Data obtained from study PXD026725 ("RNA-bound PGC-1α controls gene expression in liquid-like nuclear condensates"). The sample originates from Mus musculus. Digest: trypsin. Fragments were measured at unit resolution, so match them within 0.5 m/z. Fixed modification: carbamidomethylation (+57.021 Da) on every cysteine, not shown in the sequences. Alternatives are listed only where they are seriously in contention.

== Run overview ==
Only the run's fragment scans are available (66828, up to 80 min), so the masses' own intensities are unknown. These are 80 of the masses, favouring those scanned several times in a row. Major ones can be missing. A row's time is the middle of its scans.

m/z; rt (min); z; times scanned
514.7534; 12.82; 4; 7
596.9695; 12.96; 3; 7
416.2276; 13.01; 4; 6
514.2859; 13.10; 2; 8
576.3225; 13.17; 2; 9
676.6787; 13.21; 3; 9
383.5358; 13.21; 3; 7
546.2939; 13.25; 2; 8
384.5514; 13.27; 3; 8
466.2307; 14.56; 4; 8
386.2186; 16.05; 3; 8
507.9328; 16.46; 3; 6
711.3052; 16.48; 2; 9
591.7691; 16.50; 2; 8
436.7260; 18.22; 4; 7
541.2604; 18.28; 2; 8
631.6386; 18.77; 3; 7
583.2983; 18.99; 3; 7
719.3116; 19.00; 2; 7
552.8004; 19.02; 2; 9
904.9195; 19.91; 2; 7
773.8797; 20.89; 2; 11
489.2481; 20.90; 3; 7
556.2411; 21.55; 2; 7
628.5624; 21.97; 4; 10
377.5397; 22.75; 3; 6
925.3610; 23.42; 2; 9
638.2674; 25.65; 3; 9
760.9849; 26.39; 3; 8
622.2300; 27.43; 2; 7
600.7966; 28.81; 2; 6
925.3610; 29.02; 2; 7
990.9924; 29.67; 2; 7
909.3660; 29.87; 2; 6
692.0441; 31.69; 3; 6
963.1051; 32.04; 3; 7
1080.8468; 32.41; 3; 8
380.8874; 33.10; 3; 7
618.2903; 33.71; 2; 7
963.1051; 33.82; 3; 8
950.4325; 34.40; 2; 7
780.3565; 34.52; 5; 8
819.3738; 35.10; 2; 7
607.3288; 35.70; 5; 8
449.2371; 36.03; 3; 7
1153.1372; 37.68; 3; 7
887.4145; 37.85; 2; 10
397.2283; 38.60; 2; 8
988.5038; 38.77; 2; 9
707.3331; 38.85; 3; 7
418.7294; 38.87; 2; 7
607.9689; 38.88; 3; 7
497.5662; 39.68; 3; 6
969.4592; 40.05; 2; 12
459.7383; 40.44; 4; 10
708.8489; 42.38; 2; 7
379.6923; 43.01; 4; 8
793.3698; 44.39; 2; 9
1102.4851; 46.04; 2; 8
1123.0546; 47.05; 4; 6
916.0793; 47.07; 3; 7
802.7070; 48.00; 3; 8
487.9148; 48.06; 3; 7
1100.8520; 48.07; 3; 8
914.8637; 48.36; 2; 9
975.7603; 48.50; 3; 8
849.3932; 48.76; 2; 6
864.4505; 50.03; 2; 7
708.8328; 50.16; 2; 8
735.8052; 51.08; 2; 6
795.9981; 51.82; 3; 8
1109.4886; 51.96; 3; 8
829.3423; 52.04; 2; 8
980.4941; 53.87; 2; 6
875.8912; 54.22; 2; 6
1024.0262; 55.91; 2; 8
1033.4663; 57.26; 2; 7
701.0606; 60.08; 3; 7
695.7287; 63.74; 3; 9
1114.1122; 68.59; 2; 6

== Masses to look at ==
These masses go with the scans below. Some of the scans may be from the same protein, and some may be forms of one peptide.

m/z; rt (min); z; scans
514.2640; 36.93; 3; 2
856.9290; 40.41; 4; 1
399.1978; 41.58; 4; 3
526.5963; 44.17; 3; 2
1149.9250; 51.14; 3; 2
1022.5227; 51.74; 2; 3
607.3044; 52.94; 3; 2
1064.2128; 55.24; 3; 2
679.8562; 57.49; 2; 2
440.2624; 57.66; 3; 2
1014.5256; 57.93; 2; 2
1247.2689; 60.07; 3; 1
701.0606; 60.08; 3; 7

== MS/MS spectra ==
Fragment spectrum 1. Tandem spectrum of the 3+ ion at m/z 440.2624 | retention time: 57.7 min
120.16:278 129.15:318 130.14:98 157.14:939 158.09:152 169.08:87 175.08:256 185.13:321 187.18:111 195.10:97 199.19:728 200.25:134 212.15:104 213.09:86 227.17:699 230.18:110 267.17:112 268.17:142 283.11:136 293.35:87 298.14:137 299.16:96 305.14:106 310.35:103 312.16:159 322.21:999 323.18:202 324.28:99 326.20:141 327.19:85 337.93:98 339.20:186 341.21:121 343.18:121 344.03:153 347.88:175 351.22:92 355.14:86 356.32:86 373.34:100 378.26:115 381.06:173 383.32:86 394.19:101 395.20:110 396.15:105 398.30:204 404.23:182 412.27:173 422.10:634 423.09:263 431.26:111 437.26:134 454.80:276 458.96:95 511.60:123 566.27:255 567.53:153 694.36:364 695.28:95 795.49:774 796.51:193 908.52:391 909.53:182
Fragment assignments: 175.08 [y(1)+ +R] | 322.21 [y(2)+ +F] | 437.26 [y(3)+ +D] | 566.27 [y(4)+ +E] | 694.36 [y(5)+ +K] | 347.88 [y(5)++] | 795.49 [y(6)+ +T] | 398.30 [y(6)++] | 908.52 [y(7)+ +L] | 454.80 [y(7)++] | 511.60 [y(8)++ +L] | 185.13 [b(2)+ +AL] | 298.14 [b(3)+ +L] | 305.14 [y(2)-NH3+] | 383.32 [a(4)+] | 157.14 [a(2)+ or y(1)-H2O+] | 120.16 [immonium F] | 695.28 [y(5)+ M+1] | 796.51 [y(6)+ M+1] | 909.53 [y(7)+ M+1]
Best candidate: ALLLLTKEDFR, probability 99%
Source protein: Transcription factor ETV6 (Etv6, P97360)

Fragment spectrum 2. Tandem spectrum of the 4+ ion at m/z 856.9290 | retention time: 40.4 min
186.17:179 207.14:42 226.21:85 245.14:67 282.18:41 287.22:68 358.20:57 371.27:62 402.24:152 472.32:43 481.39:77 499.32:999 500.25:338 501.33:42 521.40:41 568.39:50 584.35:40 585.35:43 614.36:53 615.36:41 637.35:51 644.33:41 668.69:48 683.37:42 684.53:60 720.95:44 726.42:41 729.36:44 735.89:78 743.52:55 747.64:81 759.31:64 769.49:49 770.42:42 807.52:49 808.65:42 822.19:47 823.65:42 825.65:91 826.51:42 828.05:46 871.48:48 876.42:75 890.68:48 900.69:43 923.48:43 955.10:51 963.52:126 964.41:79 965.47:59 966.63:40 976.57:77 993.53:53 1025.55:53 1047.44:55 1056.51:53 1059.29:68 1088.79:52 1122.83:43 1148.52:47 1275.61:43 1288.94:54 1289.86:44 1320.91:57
Fragment assignments: 402.24 [y(4)+] | 499.32 [y(5)+ +P] | 614.36 [y(6)+ +D] | 729.36 [y(7)+ +D] | 876.42 [y(8)+ +F] | 963.52 [y(9)+ +S] | 823.65 [y(16)++] | 644.33 [b(6)+] | 871.48 [b(8)+ +NL] | 568.39 [b(10)++ +YT] | 747.64 [b(13)++ +DKD] | 481.39 [y(5)-H2O+] | 500.25 [y(5)+ M+1] | 964.41 [y(9)+ M+1]
Best candidate: TGKPM(ox)INLYTDKDTGKPKGEATVSFDDPPSAK, probability 99%
Source protein: TAF15 RNA polymerase II, TATA box binding protein (TBP)-associated factor (Taf15, Q8BQ46)

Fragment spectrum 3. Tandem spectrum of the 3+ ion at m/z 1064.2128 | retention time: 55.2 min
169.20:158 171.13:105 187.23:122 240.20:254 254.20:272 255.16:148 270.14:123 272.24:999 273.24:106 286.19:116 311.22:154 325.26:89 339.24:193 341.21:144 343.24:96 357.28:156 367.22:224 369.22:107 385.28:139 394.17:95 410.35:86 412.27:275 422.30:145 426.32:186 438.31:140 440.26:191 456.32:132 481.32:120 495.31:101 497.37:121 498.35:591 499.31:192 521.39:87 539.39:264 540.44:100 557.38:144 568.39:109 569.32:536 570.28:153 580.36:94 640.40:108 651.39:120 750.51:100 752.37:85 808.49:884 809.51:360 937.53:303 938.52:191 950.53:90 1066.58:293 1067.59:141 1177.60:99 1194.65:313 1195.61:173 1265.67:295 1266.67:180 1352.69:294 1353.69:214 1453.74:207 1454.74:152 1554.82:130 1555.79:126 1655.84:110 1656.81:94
Fragment assignments: 498.35 [y(4)+] | 569.32 [y(5)+ +A] | 640.40 [y(6)+ +A] | 808.49 [y(8)+ +PA] | 937.53 [y(9)+ +E] | 1066.58 [y(10)+ +E] | 1194.65 [y(11)+ +Q] | 1265.67 [y(12)+ +A] | 1352.69 [y(13)+ +S] | 1453.74 [y(14)+ +T] | 1554.82 [y(15)+ +T] | 1655.84 [y(16)+ +T] | 171.13 [b(2)+ +AV] | 385.28 [b(4)+ +TI] | 456.32 [b(5)+ +A] | 557.38 [b(6)+ +T] | 481.32 [y(4)-NH3+] | 1177.60 [y(11)-NH3+] | 367.22 [b(4)-H2O+] | 438.31 [b(5)-H2O+] | 539.39 [b(6)-H2O+] | 950.53 [b(11)-H2O+] | 357.28 [a(4)+] | 254.20 [b(3)-H2O+ or y(2)-H2O+] | 272.24 [y(2)+ or b(3)+] | 499.31 [y(4)+ M+1] | 540.44 [b(6)-H2O+ M+1] | 570.28 [y(5)+ M+1] | 809.51 [y(8)+ M+1] | 938.52 [y(9)+ M+1] | 1067.59 [y(10)+ M+1] | 1195.61 [y(11)+ M+1] | 1266.67 [y(12)+ M+1] | 1353.69 [y(13)+ M+1] | 1454.74 [y(14)+ M+1] | 1555.79 [y(15)+ M+1] | 1656.81 [y(16)+ M+1]
Best candidate: AVTIATPATAAPAAVSAATTTSAQEEPAAAPEPR, probability 99%
Source protein: Serine/arginine repetitive matrix protein 1 (Srrm1, Q52KI8)

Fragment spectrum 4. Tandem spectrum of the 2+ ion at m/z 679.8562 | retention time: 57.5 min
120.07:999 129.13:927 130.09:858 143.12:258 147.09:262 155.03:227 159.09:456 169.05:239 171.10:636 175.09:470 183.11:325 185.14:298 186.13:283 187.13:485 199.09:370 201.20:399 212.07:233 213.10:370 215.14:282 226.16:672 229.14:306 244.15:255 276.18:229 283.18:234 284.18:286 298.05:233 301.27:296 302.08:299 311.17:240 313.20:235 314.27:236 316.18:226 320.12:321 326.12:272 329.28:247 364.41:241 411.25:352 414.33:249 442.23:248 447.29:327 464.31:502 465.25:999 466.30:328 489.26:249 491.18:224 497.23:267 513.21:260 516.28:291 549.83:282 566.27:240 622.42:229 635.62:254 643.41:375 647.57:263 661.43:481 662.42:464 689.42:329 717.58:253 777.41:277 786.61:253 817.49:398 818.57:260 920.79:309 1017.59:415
Fragment assignments: none
Best candidate: no confident match

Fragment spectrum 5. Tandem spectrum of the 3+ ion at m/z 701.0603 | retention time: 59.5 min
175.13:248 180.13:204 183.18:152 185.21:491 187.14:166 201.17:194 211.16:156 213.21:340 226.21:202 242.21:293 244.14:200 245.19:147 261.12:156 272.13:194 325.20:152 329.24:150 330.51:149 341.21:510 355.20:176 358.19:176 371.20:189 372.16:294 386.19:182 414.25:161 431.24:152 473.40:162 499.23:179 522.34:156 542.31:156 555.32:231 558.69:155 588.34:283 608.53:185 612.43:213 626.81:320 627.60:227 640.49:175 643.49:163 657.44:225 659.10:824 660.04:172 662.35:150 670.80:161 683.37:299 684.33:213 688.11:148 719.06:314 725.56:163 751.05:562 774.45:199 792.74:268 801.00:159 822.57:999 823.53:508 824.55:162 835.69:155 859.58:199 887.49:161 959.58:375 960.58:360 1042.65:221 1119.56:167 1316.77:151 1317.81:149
Fragment assignments: 175.13 [y(1)+ +R] | 272.13 [y(2)+ +P] | 386.19 [y(3)+ +N] | 499.23 [y(4)+ +L] | 612.43 [y(5)+ +I] | 725.56 [y(6)+ +L] | 822.57 [y(7)+ +P] | 959.58 [y(8)+ +H] | 1316.77 [y(11)+ +PIM(ox)] | 659.10 [y(11)++] | 751.05 [y(13)++ +PS] | 213.21 [b(2)+ +VI] | 341.21 [b(3)+ +Q] | 640.49 [b(11)++] | 185.21 [a(2)+] | 823.53 [y(7)+ M+1] | 1317.81 [y(11)+ M+1]
Best candidate: VIQLM(ox)PSPIM(ox)HPLILNPR, probability 99%
Source protein: Transcription factor ETV6 (Etv6, P97360)

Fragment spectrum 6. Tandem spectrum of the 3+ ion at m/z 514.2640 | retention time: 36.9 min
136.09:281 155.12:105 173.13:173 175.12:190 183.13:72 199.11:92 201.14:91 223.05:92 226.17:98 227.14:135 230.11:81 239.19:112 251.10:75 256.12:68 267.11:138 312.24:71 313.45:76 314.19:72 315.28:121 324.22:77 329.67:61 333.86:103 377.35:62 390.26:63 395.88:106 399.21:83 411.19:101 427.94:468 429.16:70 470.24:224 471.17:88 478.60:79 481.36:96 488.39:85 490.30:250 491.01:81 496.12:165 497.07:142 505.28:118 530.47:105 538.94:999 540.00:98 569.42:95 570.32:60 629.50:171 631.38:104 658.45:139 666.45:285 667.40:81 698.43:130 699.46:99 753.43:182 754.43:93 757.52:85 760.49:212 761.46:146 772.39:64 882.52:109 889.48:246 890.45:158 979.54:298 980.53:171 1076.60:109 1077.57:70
Fragment assignments: 175.12 [y(1)+ +R] | 312.24 [y(2)+ +H] | 399.21 [y(3)+ +S] | 470.24 [y(4)+ +A] | 569.42 [y(5)+ +V] | 666.45 [y(6)+ +P] | 333.86 [y(6)++] | 753.43 [y(7)+ +S] | 377.35 [y(7)++] | 882.52 [y(8)+ +E] | 979.54 [y(9)+ +P] | 490.30 [y(9)++] | 1076.60 [y(10)+ +P] | 538.94 [y(10)++] | 201.14 [b(2)+ +IS] | 183.13 [b(2)-H2O+] | 173.13 [a(2)+] | 631.38 [a(6)+] | 136.09 [immonium Y] | 471.17 [y(4)+ M+1] | 667.40 [y(6)+ M+1] | 754.43 [y(7)+ M+1] | 980.53 [y(9)+ M+1] | 1077.57 [y(10)+ M+1]
Best candidate: ISYTPPESPVASHR, probability 99%
Source protein: Transcription factor ETV6 (Etv6, P97360)

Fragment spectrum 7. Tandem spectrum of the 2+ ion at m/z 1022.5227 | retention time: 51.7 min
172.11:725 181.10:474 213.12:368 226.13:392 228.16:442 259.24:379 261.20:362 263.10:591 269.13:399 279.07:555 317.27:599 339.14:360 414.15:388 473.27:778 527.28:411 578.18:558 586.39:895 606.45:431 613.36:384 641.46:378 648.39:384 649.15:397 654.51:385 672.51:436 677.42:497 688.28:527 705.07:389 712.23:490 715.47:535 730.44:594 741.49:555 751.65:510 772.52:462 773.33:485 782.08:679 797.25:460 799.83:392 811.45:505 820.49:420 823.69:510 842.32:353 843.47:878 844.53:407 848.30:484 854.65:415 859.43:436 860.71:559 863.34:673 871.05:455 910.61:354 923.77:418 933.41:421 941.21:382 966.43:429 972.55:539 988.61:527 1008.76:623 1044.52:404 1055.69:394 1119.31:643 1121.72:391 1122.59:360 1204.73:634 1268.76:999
Fragment assignments: 317.27 [y(3)+ +AVK] | 473.27 [y(5)+ +GV] | 586.39 [y(6)+ +L] | 715.47 [y(7)+ +E] | 772.52 [y(8)+ +G] | 843.47 [y(9)+ +A] | 972.55 [y(10)+ +E] | 172.11 [b(2)+ +GN] | 641.46 [b(7)+] | 712.23 [b(8)+ +A] | 228.16 [y(2)-H2O+] | 844.53 [y(9)+ M+1]
Best candidate: GNLPTGTAGGVM(ox)EAGELGVAVK, probability 99%
Source protein: Transcription factor ETV6 (Etv6, P97360)

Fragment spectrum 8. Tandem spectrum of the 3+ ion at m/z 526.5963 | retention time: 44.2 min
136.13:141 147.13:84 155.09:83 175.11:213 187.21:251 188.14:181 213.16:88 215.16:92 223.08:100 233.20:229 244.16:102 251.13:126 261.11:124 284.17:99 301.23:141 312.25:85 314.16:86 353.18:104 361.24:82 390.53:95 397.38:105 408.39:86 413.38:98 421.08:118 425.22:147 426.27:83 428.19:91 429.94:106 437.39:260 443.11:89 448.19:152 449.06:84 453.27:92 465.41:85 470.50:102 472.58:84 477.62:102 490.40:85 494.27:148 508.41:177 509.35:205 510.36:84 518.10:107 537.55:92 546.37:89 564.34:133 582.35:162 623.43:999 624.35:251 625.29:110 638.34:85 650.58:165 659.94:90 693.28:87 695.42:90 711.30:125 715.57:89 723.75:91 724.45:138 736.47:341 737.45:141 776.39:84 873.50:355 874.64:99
Fragment assignments: 175.11 [y(1)+ +R] | 425.22 [y(3)+ +HL] | 623.43 [y(5)+ +PT] | 736.47 [y(6)+ +L] | 873.50 [y(7)+ +H] | 437.39 [y(7)++] | 537.55 [y(9)++ +SI] | 261.11 [b(2)+ +ME] | 353.18 [b(6)++] | 624.35 [y(5)+ M+1] | 737.45 [y(6)+ M+1] | 874.64 [y(7)+ M+1]
Best candidate: MEEDSIHLPTHLR, probability 99%
Source protein: Transcription factor ETV6 (Etv6, P97360)

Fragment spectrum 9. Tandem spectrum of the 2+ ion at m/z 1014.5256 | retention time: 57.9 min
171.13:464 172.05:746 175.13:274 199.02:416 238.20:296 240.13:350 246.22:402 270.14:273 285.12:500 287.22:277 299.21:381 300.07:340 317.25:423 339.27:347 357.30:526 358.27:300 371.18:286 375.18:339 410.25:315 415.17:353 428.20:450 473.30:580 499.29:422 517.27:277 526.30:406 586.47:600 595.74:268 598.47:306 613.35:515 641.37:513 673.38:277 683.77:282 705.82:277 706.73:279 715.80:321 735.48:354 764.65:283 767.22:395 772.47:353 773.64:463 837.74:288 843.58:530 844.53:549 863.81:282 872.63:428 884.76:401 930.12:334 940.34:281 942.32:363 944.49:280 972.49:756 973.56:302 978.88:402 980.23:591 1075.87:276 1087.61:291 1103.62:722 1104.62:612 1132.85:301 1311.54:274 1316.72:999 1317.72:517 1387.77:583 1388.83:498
Relative to scan 7, the neutral mass is about 15.99 Da lighter. Recurring here: that scan's b(2)+, b(7)+, y(3)+, y(5)+, y(6)+, y(8)+, y(9)+ and y(10)+.
Fragment assignments: 246.22 [y(2)+ +VK] | 317.25 [y(3)+ +A] | 473.30 [y(5)+ +GV] | 586.47 [y(6)+ +L] | 772.47 [y(8)+ +GE] | 843.58 [y(9)+ +A] | 972.49 [y(10)+ +E] | 1103.62 [y(11)+ +M] | 1316.72 [y(14)+ +GGV] | 1387.77 [y(15)+ +A] | 773.64 [y(17)++ +GT] | 872.63 [y(19)++ +PT] | 172.05 [b(2)+ +GN] | 285.12 [b(3)+ +L] | 641.37 [b(7)+] | 299.21 [y(3)-H2O+] | 764.65 [y(17)-H2O++] | 613.35 [a(7)+] | 973.56 [y(10)+ M+1] | 1104.62 [y(11)+ M+1] | 1317.72 [y(14)+ M+1] | 1388.83 [y(15)+ M+1]
Best candidate: GNLPTGTAGGVMEAGELGVAVK, probability 99%
Source protein: Transcription factor ETV6 (Etv6, P97360)

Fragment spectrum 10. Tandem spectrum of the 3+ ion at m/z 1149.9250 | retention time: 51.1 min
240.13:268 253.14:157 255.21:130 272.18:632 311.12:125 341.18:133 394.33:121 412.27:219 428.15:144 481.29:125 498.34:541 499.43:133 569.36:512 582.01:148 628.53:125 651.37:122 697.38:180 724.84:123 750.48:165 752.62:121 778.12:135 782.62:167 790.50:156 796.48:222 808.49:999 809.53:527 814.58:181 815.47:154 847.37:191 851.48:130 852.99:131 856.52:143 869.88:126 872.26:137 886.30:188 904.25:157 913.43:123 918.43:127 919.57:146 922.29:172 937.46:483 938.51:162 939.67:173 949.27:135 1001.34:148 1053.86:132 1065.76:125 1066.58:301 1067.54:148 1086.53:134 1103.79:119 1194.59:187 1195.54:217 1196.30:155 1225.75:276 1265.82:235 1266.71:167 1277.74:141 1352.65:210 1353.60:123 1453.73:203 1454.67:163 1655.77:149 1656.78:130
Against scan 3, this peptide measures about 257.14 Da heavier. Shared peaks include scan 3's y(5)+, y(8)+, y(9)+, y(10)+, y(11)+, y(13)+, y(14)+ and y(16)+. Moved by the same mass: scan 3's b(2)+ to 428.15 (b(4)+ here), b(6)+ to 814.58 (b(8)+ here).
Fragment assignments: 272.18 [y(2)+ +PR] | 498.34 [y(4)+ +PE] | 569.36 [y(5)+ +A] | 808.49 [y(8)+ +PAA] | 937.46 [y(9)+ +E] | 1066.58 [y(10)+ +E] | 1194.59 [y(11)+ +Q] | 1352.65 [y(13)+ +SA] | 1453.73 [y(14)+ +T] | 778.12 [y(15)++ +T] | 1655.77 [y(16)+ +T] | 428.15 [b(4)+] | 814.58 [b(8)+] | 1225.75 [b(13)+] | 697.38 [b(15)++ +PA] | 782.62 [b(17)++ +AV] | 255.21 [y(2)-NH3+] | 481.29 [y(4)-NH3+] | 790.50 [y(8)-H2O+] | 919.57 [y(9)-H2O+] | 240.13 [b(2)-H2O+] | 796.48 [b(8)-H2O+] | 499.43 [y(4)+ M+1] | 809.53 [y(8)+ M+1] | 938.51 [y(9)+ M+1] | 1067.54 [y(10)+ M+1] | 1353.60 [y(13)+ M+1] | 1454.67 [y(14)+ M+1] | 1656.78 [y(16)+ M+1]
Best candidate: EKAVTIATPATAAPAAVSAATTTSAQEEPAAAPEPR, probability 90%
Source protein: Serine/arginine repetitive matrix protein 1 (Srrm1, Q52KI8)

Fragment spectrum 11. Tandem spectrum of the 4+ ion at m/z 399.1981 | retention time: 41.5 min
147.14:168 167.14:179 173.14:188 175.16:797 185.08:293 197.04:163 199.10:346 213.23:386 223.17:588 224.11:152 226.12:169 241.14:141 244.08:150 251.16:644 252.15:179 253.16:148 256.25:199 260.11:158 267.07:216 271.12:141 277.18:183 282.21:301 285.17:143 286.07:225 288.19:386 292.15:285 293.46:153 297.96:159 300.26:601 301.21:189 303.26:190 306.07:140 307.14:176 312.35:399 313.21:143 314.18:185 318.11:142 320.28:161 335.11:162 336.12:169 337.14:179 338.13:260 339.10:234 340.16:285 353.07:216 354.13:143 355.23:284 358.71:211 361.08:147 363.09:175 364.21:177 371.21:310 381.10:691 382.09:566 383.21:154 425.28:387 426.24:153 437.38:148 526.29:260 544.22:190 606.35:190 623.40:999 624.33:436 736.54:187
Compared with scan 8, the neutral mass is about 16.00 Da heavier. The peaks in common include scan 8's y(1)+, y(3)+, y(5)+, y(6)+ and y(7)++. Moved by the same mass, divided by the ion's charge: scan 8's b(2)+ to 277.18, b(6)++ to 361.08.
Fragment assignments: 175.16 [y(1)+ +R] | 288.19 [y(2)+ +L] | 425.28 [y(3)+ +H] | 213.23 [y(3)++] | 526.29 [y(4)+ +T] | 623.40 [y(5)+ +P] | 312.35 [y(5)++] | 736.54 [y(6)+ +L] | 437.38 [y(7)++ +H] | 277.18 [b(2)+ +M(ox)E] | 361.08 [b(6)++] | 606.35 [y(5)-NH3+] | 426.24 [y(3)+ M+1] | 624.33 [y(5)+ M+1]
Best candidate: M(ox)EEDSIHLPTHLR, probability 99%
Source protein: Transcription factor ETV6 (Etv6, P97360)

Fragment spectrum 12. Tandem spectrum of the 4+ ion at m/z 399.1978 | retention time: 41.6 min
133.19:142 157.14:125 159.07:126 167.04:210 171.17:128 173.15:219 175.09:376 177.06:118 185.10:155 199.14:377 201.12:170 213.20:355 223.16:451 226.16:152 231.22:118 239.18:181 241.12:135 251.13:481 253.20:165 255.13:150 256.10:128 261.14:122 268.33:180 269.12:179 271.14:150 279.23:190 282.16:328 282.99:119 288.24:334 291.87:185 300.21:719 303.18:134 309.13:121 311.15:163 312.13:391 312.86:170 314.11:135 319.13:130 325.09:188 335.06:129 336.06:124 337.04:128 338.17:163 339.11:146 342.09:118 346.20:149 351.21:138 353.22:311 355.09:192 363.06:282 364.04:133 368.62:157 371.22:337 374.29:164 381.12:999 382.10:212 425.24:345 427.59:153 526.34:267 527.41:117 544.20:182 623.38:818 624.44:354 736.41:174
The same precursor as scan 11 and at about the same time. The peaks in common include scan 11's y(1)+, y(2)+, y(3)+, y(3)++, y(4)+, y(5)+ and y(6)+.
Fragment assignments: 175.09 [y(1)+ +R] | 288.24 [y(2)+ +L] | 425.24 [y(3)+ +H] | 213.20 [y(3)++] | 526.34 [y(4)+ +T] | 623.38 [y(5)+ +P] | 736.41 [y(6)+ +L] | 157.14 [y(1)-H2O+] | 527.41 [y(4)+ M+1] | 624.44 [y(5)+ M+1]
Best candidate: M(ox)EEDSIHLPTHLR, probability 99%
Source protein: Transcription factor ETV6 (Etv6, P97360)

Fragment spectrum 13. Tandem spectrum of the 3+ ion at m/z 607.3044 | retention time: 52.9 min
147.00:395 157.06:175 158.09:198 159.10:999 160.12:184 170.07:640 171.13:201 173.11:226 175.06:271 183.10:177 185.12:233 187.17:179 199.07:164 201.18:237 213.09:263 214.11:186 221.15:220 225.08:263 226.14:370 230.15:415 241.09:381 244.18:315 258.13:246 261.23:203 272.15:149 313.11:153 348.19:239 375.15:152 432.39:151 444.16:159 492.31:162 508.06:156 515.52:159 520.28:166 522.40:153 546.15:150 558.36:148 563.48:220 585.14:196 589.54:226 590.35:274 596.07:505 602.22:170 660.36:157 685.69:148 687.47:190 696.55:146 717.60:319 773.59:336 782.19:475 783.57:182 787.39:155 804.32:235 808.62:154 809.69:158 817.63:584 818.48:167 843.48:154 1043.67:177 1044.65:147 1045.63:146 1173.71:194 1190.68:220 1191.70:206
Fragment assignments: 147.00 [y(1)+ +K] | 261.23 [y(2)+ +N] | 348.19 [y(3)+ +S] | 590.35 [y(5)+ +IE] | 687.47 [y(6)+ +P] | 843.48 [y(7)+ +R] | 1043.67 [y(9)+ +SL] | 522.40 [y(9)++] | 1190.68 [y(10)+ +F] | 596.07 [y(10)++] | 660.36 [y(11)++ +E] | 717.60 [y(12)++ +N] | 782.19 [y(13)++ +E] | 817.63 [y(14)++ +A] | 258.13 [b(2)+ +WA] | 244.18 [y(2)-NH3+] | 558.36 [b(9)-H2O++] | 230.15 [a(2)+] | 602.22 [a(5)+] | 159.10 [immonium W] | 1044.65 [y(9)+ M+1] | 1191.70 [y(10)+ M+1]
Best candidate: WAENEFSLRPIESNK, probability 99%
Source protein: Transcription factor ETV6 (Etv6, P97360)

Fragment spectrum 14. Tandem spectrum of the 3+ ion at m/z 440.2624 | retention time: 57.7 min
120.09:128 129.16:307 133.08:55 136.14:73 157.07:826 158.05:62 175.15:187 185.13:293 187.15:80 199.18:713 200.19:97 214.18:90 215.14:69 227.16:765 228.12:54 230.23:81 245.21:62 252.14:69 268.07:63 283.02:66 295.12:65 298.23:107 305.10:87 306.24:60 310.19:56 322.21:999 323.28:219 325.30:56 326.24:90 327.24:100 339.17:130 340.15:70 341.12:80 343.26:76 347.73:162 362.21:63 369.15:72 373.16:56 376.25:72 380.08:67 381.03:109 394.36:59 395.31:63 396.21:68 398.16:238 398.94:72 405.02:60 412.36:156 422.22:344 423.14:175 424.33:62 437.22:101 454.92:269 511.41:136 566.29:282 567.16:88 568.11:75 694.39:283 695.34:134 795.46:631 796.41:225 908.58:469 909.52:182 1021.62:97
Same precursor as scan 1 and at about the same time. Recurring here: that scan's y(4)+, y(5)+, y(5)++, y(6)+, y(6)++, y(7)+, y(7)++ and y(8)++.
Fragment assignments: 175.15 [y(1)+ +R] | 322.21 [y(2)+ +F] | 437.22 [y(3)+ +D] | 566.29 [y(4)+ +E] | 694.39 [y(5)+ +K] | 347.73 [y(5)++] | 795.46 [y(6)+ +T] | 398.16 [y(6)++] | 908.58 [y(7)+ +L] | 454.92 [y(7)++] | 1021.62 [y(8)+ +L] | 511.41 [y(8)++] | 185.13 [b(2)+ +AL] | 298.23 [b(3)+ +L] | 157.07 [a(2)+ or y(1)-H2O+] | 339.17 [y(5)-NH3++ or y(5)-H2O++] | 120.09 [immonium F] | 567.16 [y(4)+ M+1] | 695.34 [y(5)+ M+1] | 796.41 [y(6)+ M+1] | 909.52 [y(7)+ M+1]
Best candidate: ALLLLTKEDFR, probability 99%
Source protein: Transcription factor ETV6 (Etv6, P97360)

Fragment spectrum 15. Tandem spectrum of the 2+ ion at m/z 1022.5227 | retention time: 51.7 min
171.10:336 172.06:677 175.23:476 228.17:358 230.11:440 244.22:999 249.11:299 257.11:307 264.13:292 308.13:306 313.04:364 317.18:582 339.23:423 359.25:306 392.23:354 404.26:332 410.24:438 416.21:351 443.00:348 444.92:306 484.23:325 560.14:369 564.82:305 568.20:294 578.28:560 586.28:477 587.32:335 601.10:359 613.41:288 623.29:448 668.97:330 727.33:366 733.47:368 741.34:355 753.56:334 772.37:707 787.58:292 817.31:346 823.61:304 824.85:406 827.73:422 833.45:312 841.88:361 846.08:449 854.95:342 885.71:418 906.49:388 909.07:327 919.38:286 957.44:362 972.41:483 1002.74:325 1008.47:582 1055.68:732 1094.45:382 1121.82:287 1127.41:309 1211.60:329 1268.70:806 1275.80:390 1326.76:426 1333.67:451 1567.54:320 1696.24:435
Same precursor as scan 7 and at about the same time. The peaks in common include scan 7's b(2)+, y(3)+, y(6)+, y(8)+ and y(10)+.
Fragment assignments: 317.18 [y(3)+ +AVK] | 416.21 [y(4)+ +V] | 586.28 [y(6)+ +LG] | 772.37 [y(8)+ +GE] | 972.41 [y(10)+ +EA] | 560.14 [y(11)++ +M(ox)] | 1275.80 [y(13)+ +GV] | 172.06 [b(2)+ +GN] | 568.20 [y(6)-H2O+] | 623.29 [b(7)-H2O+] | 257.11 [a(3)+] | 613.41 [a(7)+] | 741.34 [a(9)+]
Best candidate: GNLPTGTAGGVM(ox)EAGELGVAVK, probability 90%
Source protein: Transcription factor ETV6 (Etv6, P97360)

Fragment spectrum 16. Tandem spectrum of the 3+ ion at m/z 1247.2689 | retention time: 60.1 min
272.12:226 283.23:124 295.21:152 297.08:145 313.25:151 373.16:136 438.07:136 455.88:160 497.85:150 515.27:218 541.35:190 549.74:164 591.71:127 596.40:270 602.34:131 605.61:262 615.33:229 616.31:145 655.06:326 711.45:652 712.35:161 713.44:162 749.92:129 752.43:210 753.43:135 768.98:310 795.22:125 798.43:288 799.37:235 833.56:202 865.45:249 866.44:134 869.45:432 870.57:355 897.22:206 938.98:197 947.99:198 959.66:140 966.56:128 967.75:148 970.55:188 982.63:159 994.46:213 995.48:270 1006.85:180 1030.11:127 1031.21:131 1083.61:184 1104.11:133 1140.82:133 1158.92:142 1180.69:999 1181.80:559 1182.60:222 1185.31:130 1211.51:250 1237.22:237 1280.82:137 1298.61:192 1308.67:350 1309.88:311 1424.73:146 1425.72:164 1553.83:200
Fragment assignments: 272.12 [y(2)+ +PR] | 515.27 [y(4)+ +GW] | 711.45 [y(6)+ +PV] | 798.43 [y(7)+ +S] | 869.45 [y(8)+ +A] | 982.63 [y(9)+ +I] | 1083.61 [y(10)+ +T] | 1180.69 [y(11)+ +P] | 1424.73 [y(13)+ +DE] | 1553.83 [y(14)+ +E] | 373.16 [b(3)+ +TDR] | 615.33 [b(5)+ +LE] | 752.43 [b(6)+ +H] | 865.45 [b(7)+ +L] | 994.46 [b(8)+ +E] | 497.85 [b(8)++] | 541.35 [b(9)++ +S] | 1308.67 [b(11)+ +QV] | 655.06 [b(11)++] | 768.98 [b(13)++ +LD] | 833.56 [b(14)++ +E] | 947.99 [b(16)++ +QT] | 938.98 [b(16)-H2O++] | 966.56 [a(8)+] | 596.40 [y(5)-H2O+ or b(10)-H2O++] | 712.35 [y(6)+ M+1] | 866.44 [b(7)+ M+1] | 1181.80 [y(11)+ M+1]
Best candidate: TDRLEHLESQVLDEQTYQEDEPTIASPVGWPR picked at isotope +1, probability 98%
Source protein: Transcription factor ETV6 (Etv6, P97360)

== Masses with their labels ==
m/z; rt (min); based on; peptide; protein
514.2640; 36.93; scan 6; ISYTPPESPVASHR; Etv6
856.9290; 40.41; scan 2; TGKPM(ox)INLYTDKDTGKPKGEATVSFDDPPSAK; Taf15
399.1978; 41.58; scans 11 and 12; M(ox)EEDSIHLPTHLR; Etv6
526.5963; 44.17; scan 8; MEEDSIHLPTHLR; Etv6
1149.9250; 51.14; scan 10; EKAVTIATPATAAPAAVSAATTTSAQEEPAAAPEPR; Srrm1
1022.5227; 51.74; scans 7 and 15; GNLPTGTAGGVM(ox)EAGELGVAVK; Etv6
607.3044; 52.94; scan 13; WAENEFSLRPIESNK; Etv6
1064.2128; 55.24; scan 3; AVTIATPATAAPAAVSAATTTSAQEEPAAAPEPR; Srrm1
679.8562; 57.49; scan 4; no label; -
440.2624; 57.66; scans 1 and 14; ALLLLTKEDFR; Etv6
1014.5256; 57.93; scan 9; GNLPTGTAGGVMEAGELGVAVK; Etv6
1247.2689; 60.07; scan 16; TDRLEHLESQVLDEQTYQEDEPTIASPVGWPR picked at isotope +1; Etv6
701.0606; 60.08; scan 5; VIQLM(ox)PSPIM(ox)HPLILNPR; Etv6

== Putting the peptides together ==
- Scans 1, 5, 6, 7, 8, 9, 11, 12, 13, 14, 15 and 16: 7 peptides of Transcription factor ETV6 (Etv6, P97360). These scans cover residues 15-28, 44-56, 73-87, 94-104, 259-276 and 427-480 of its 485 residues.
- Scans 3 and 10: 2 peptides of Serine/arginine repetitive matrix protein 1 (Srrm1, Q52KI8). These scans cover residues 875-910 of its 946 residues.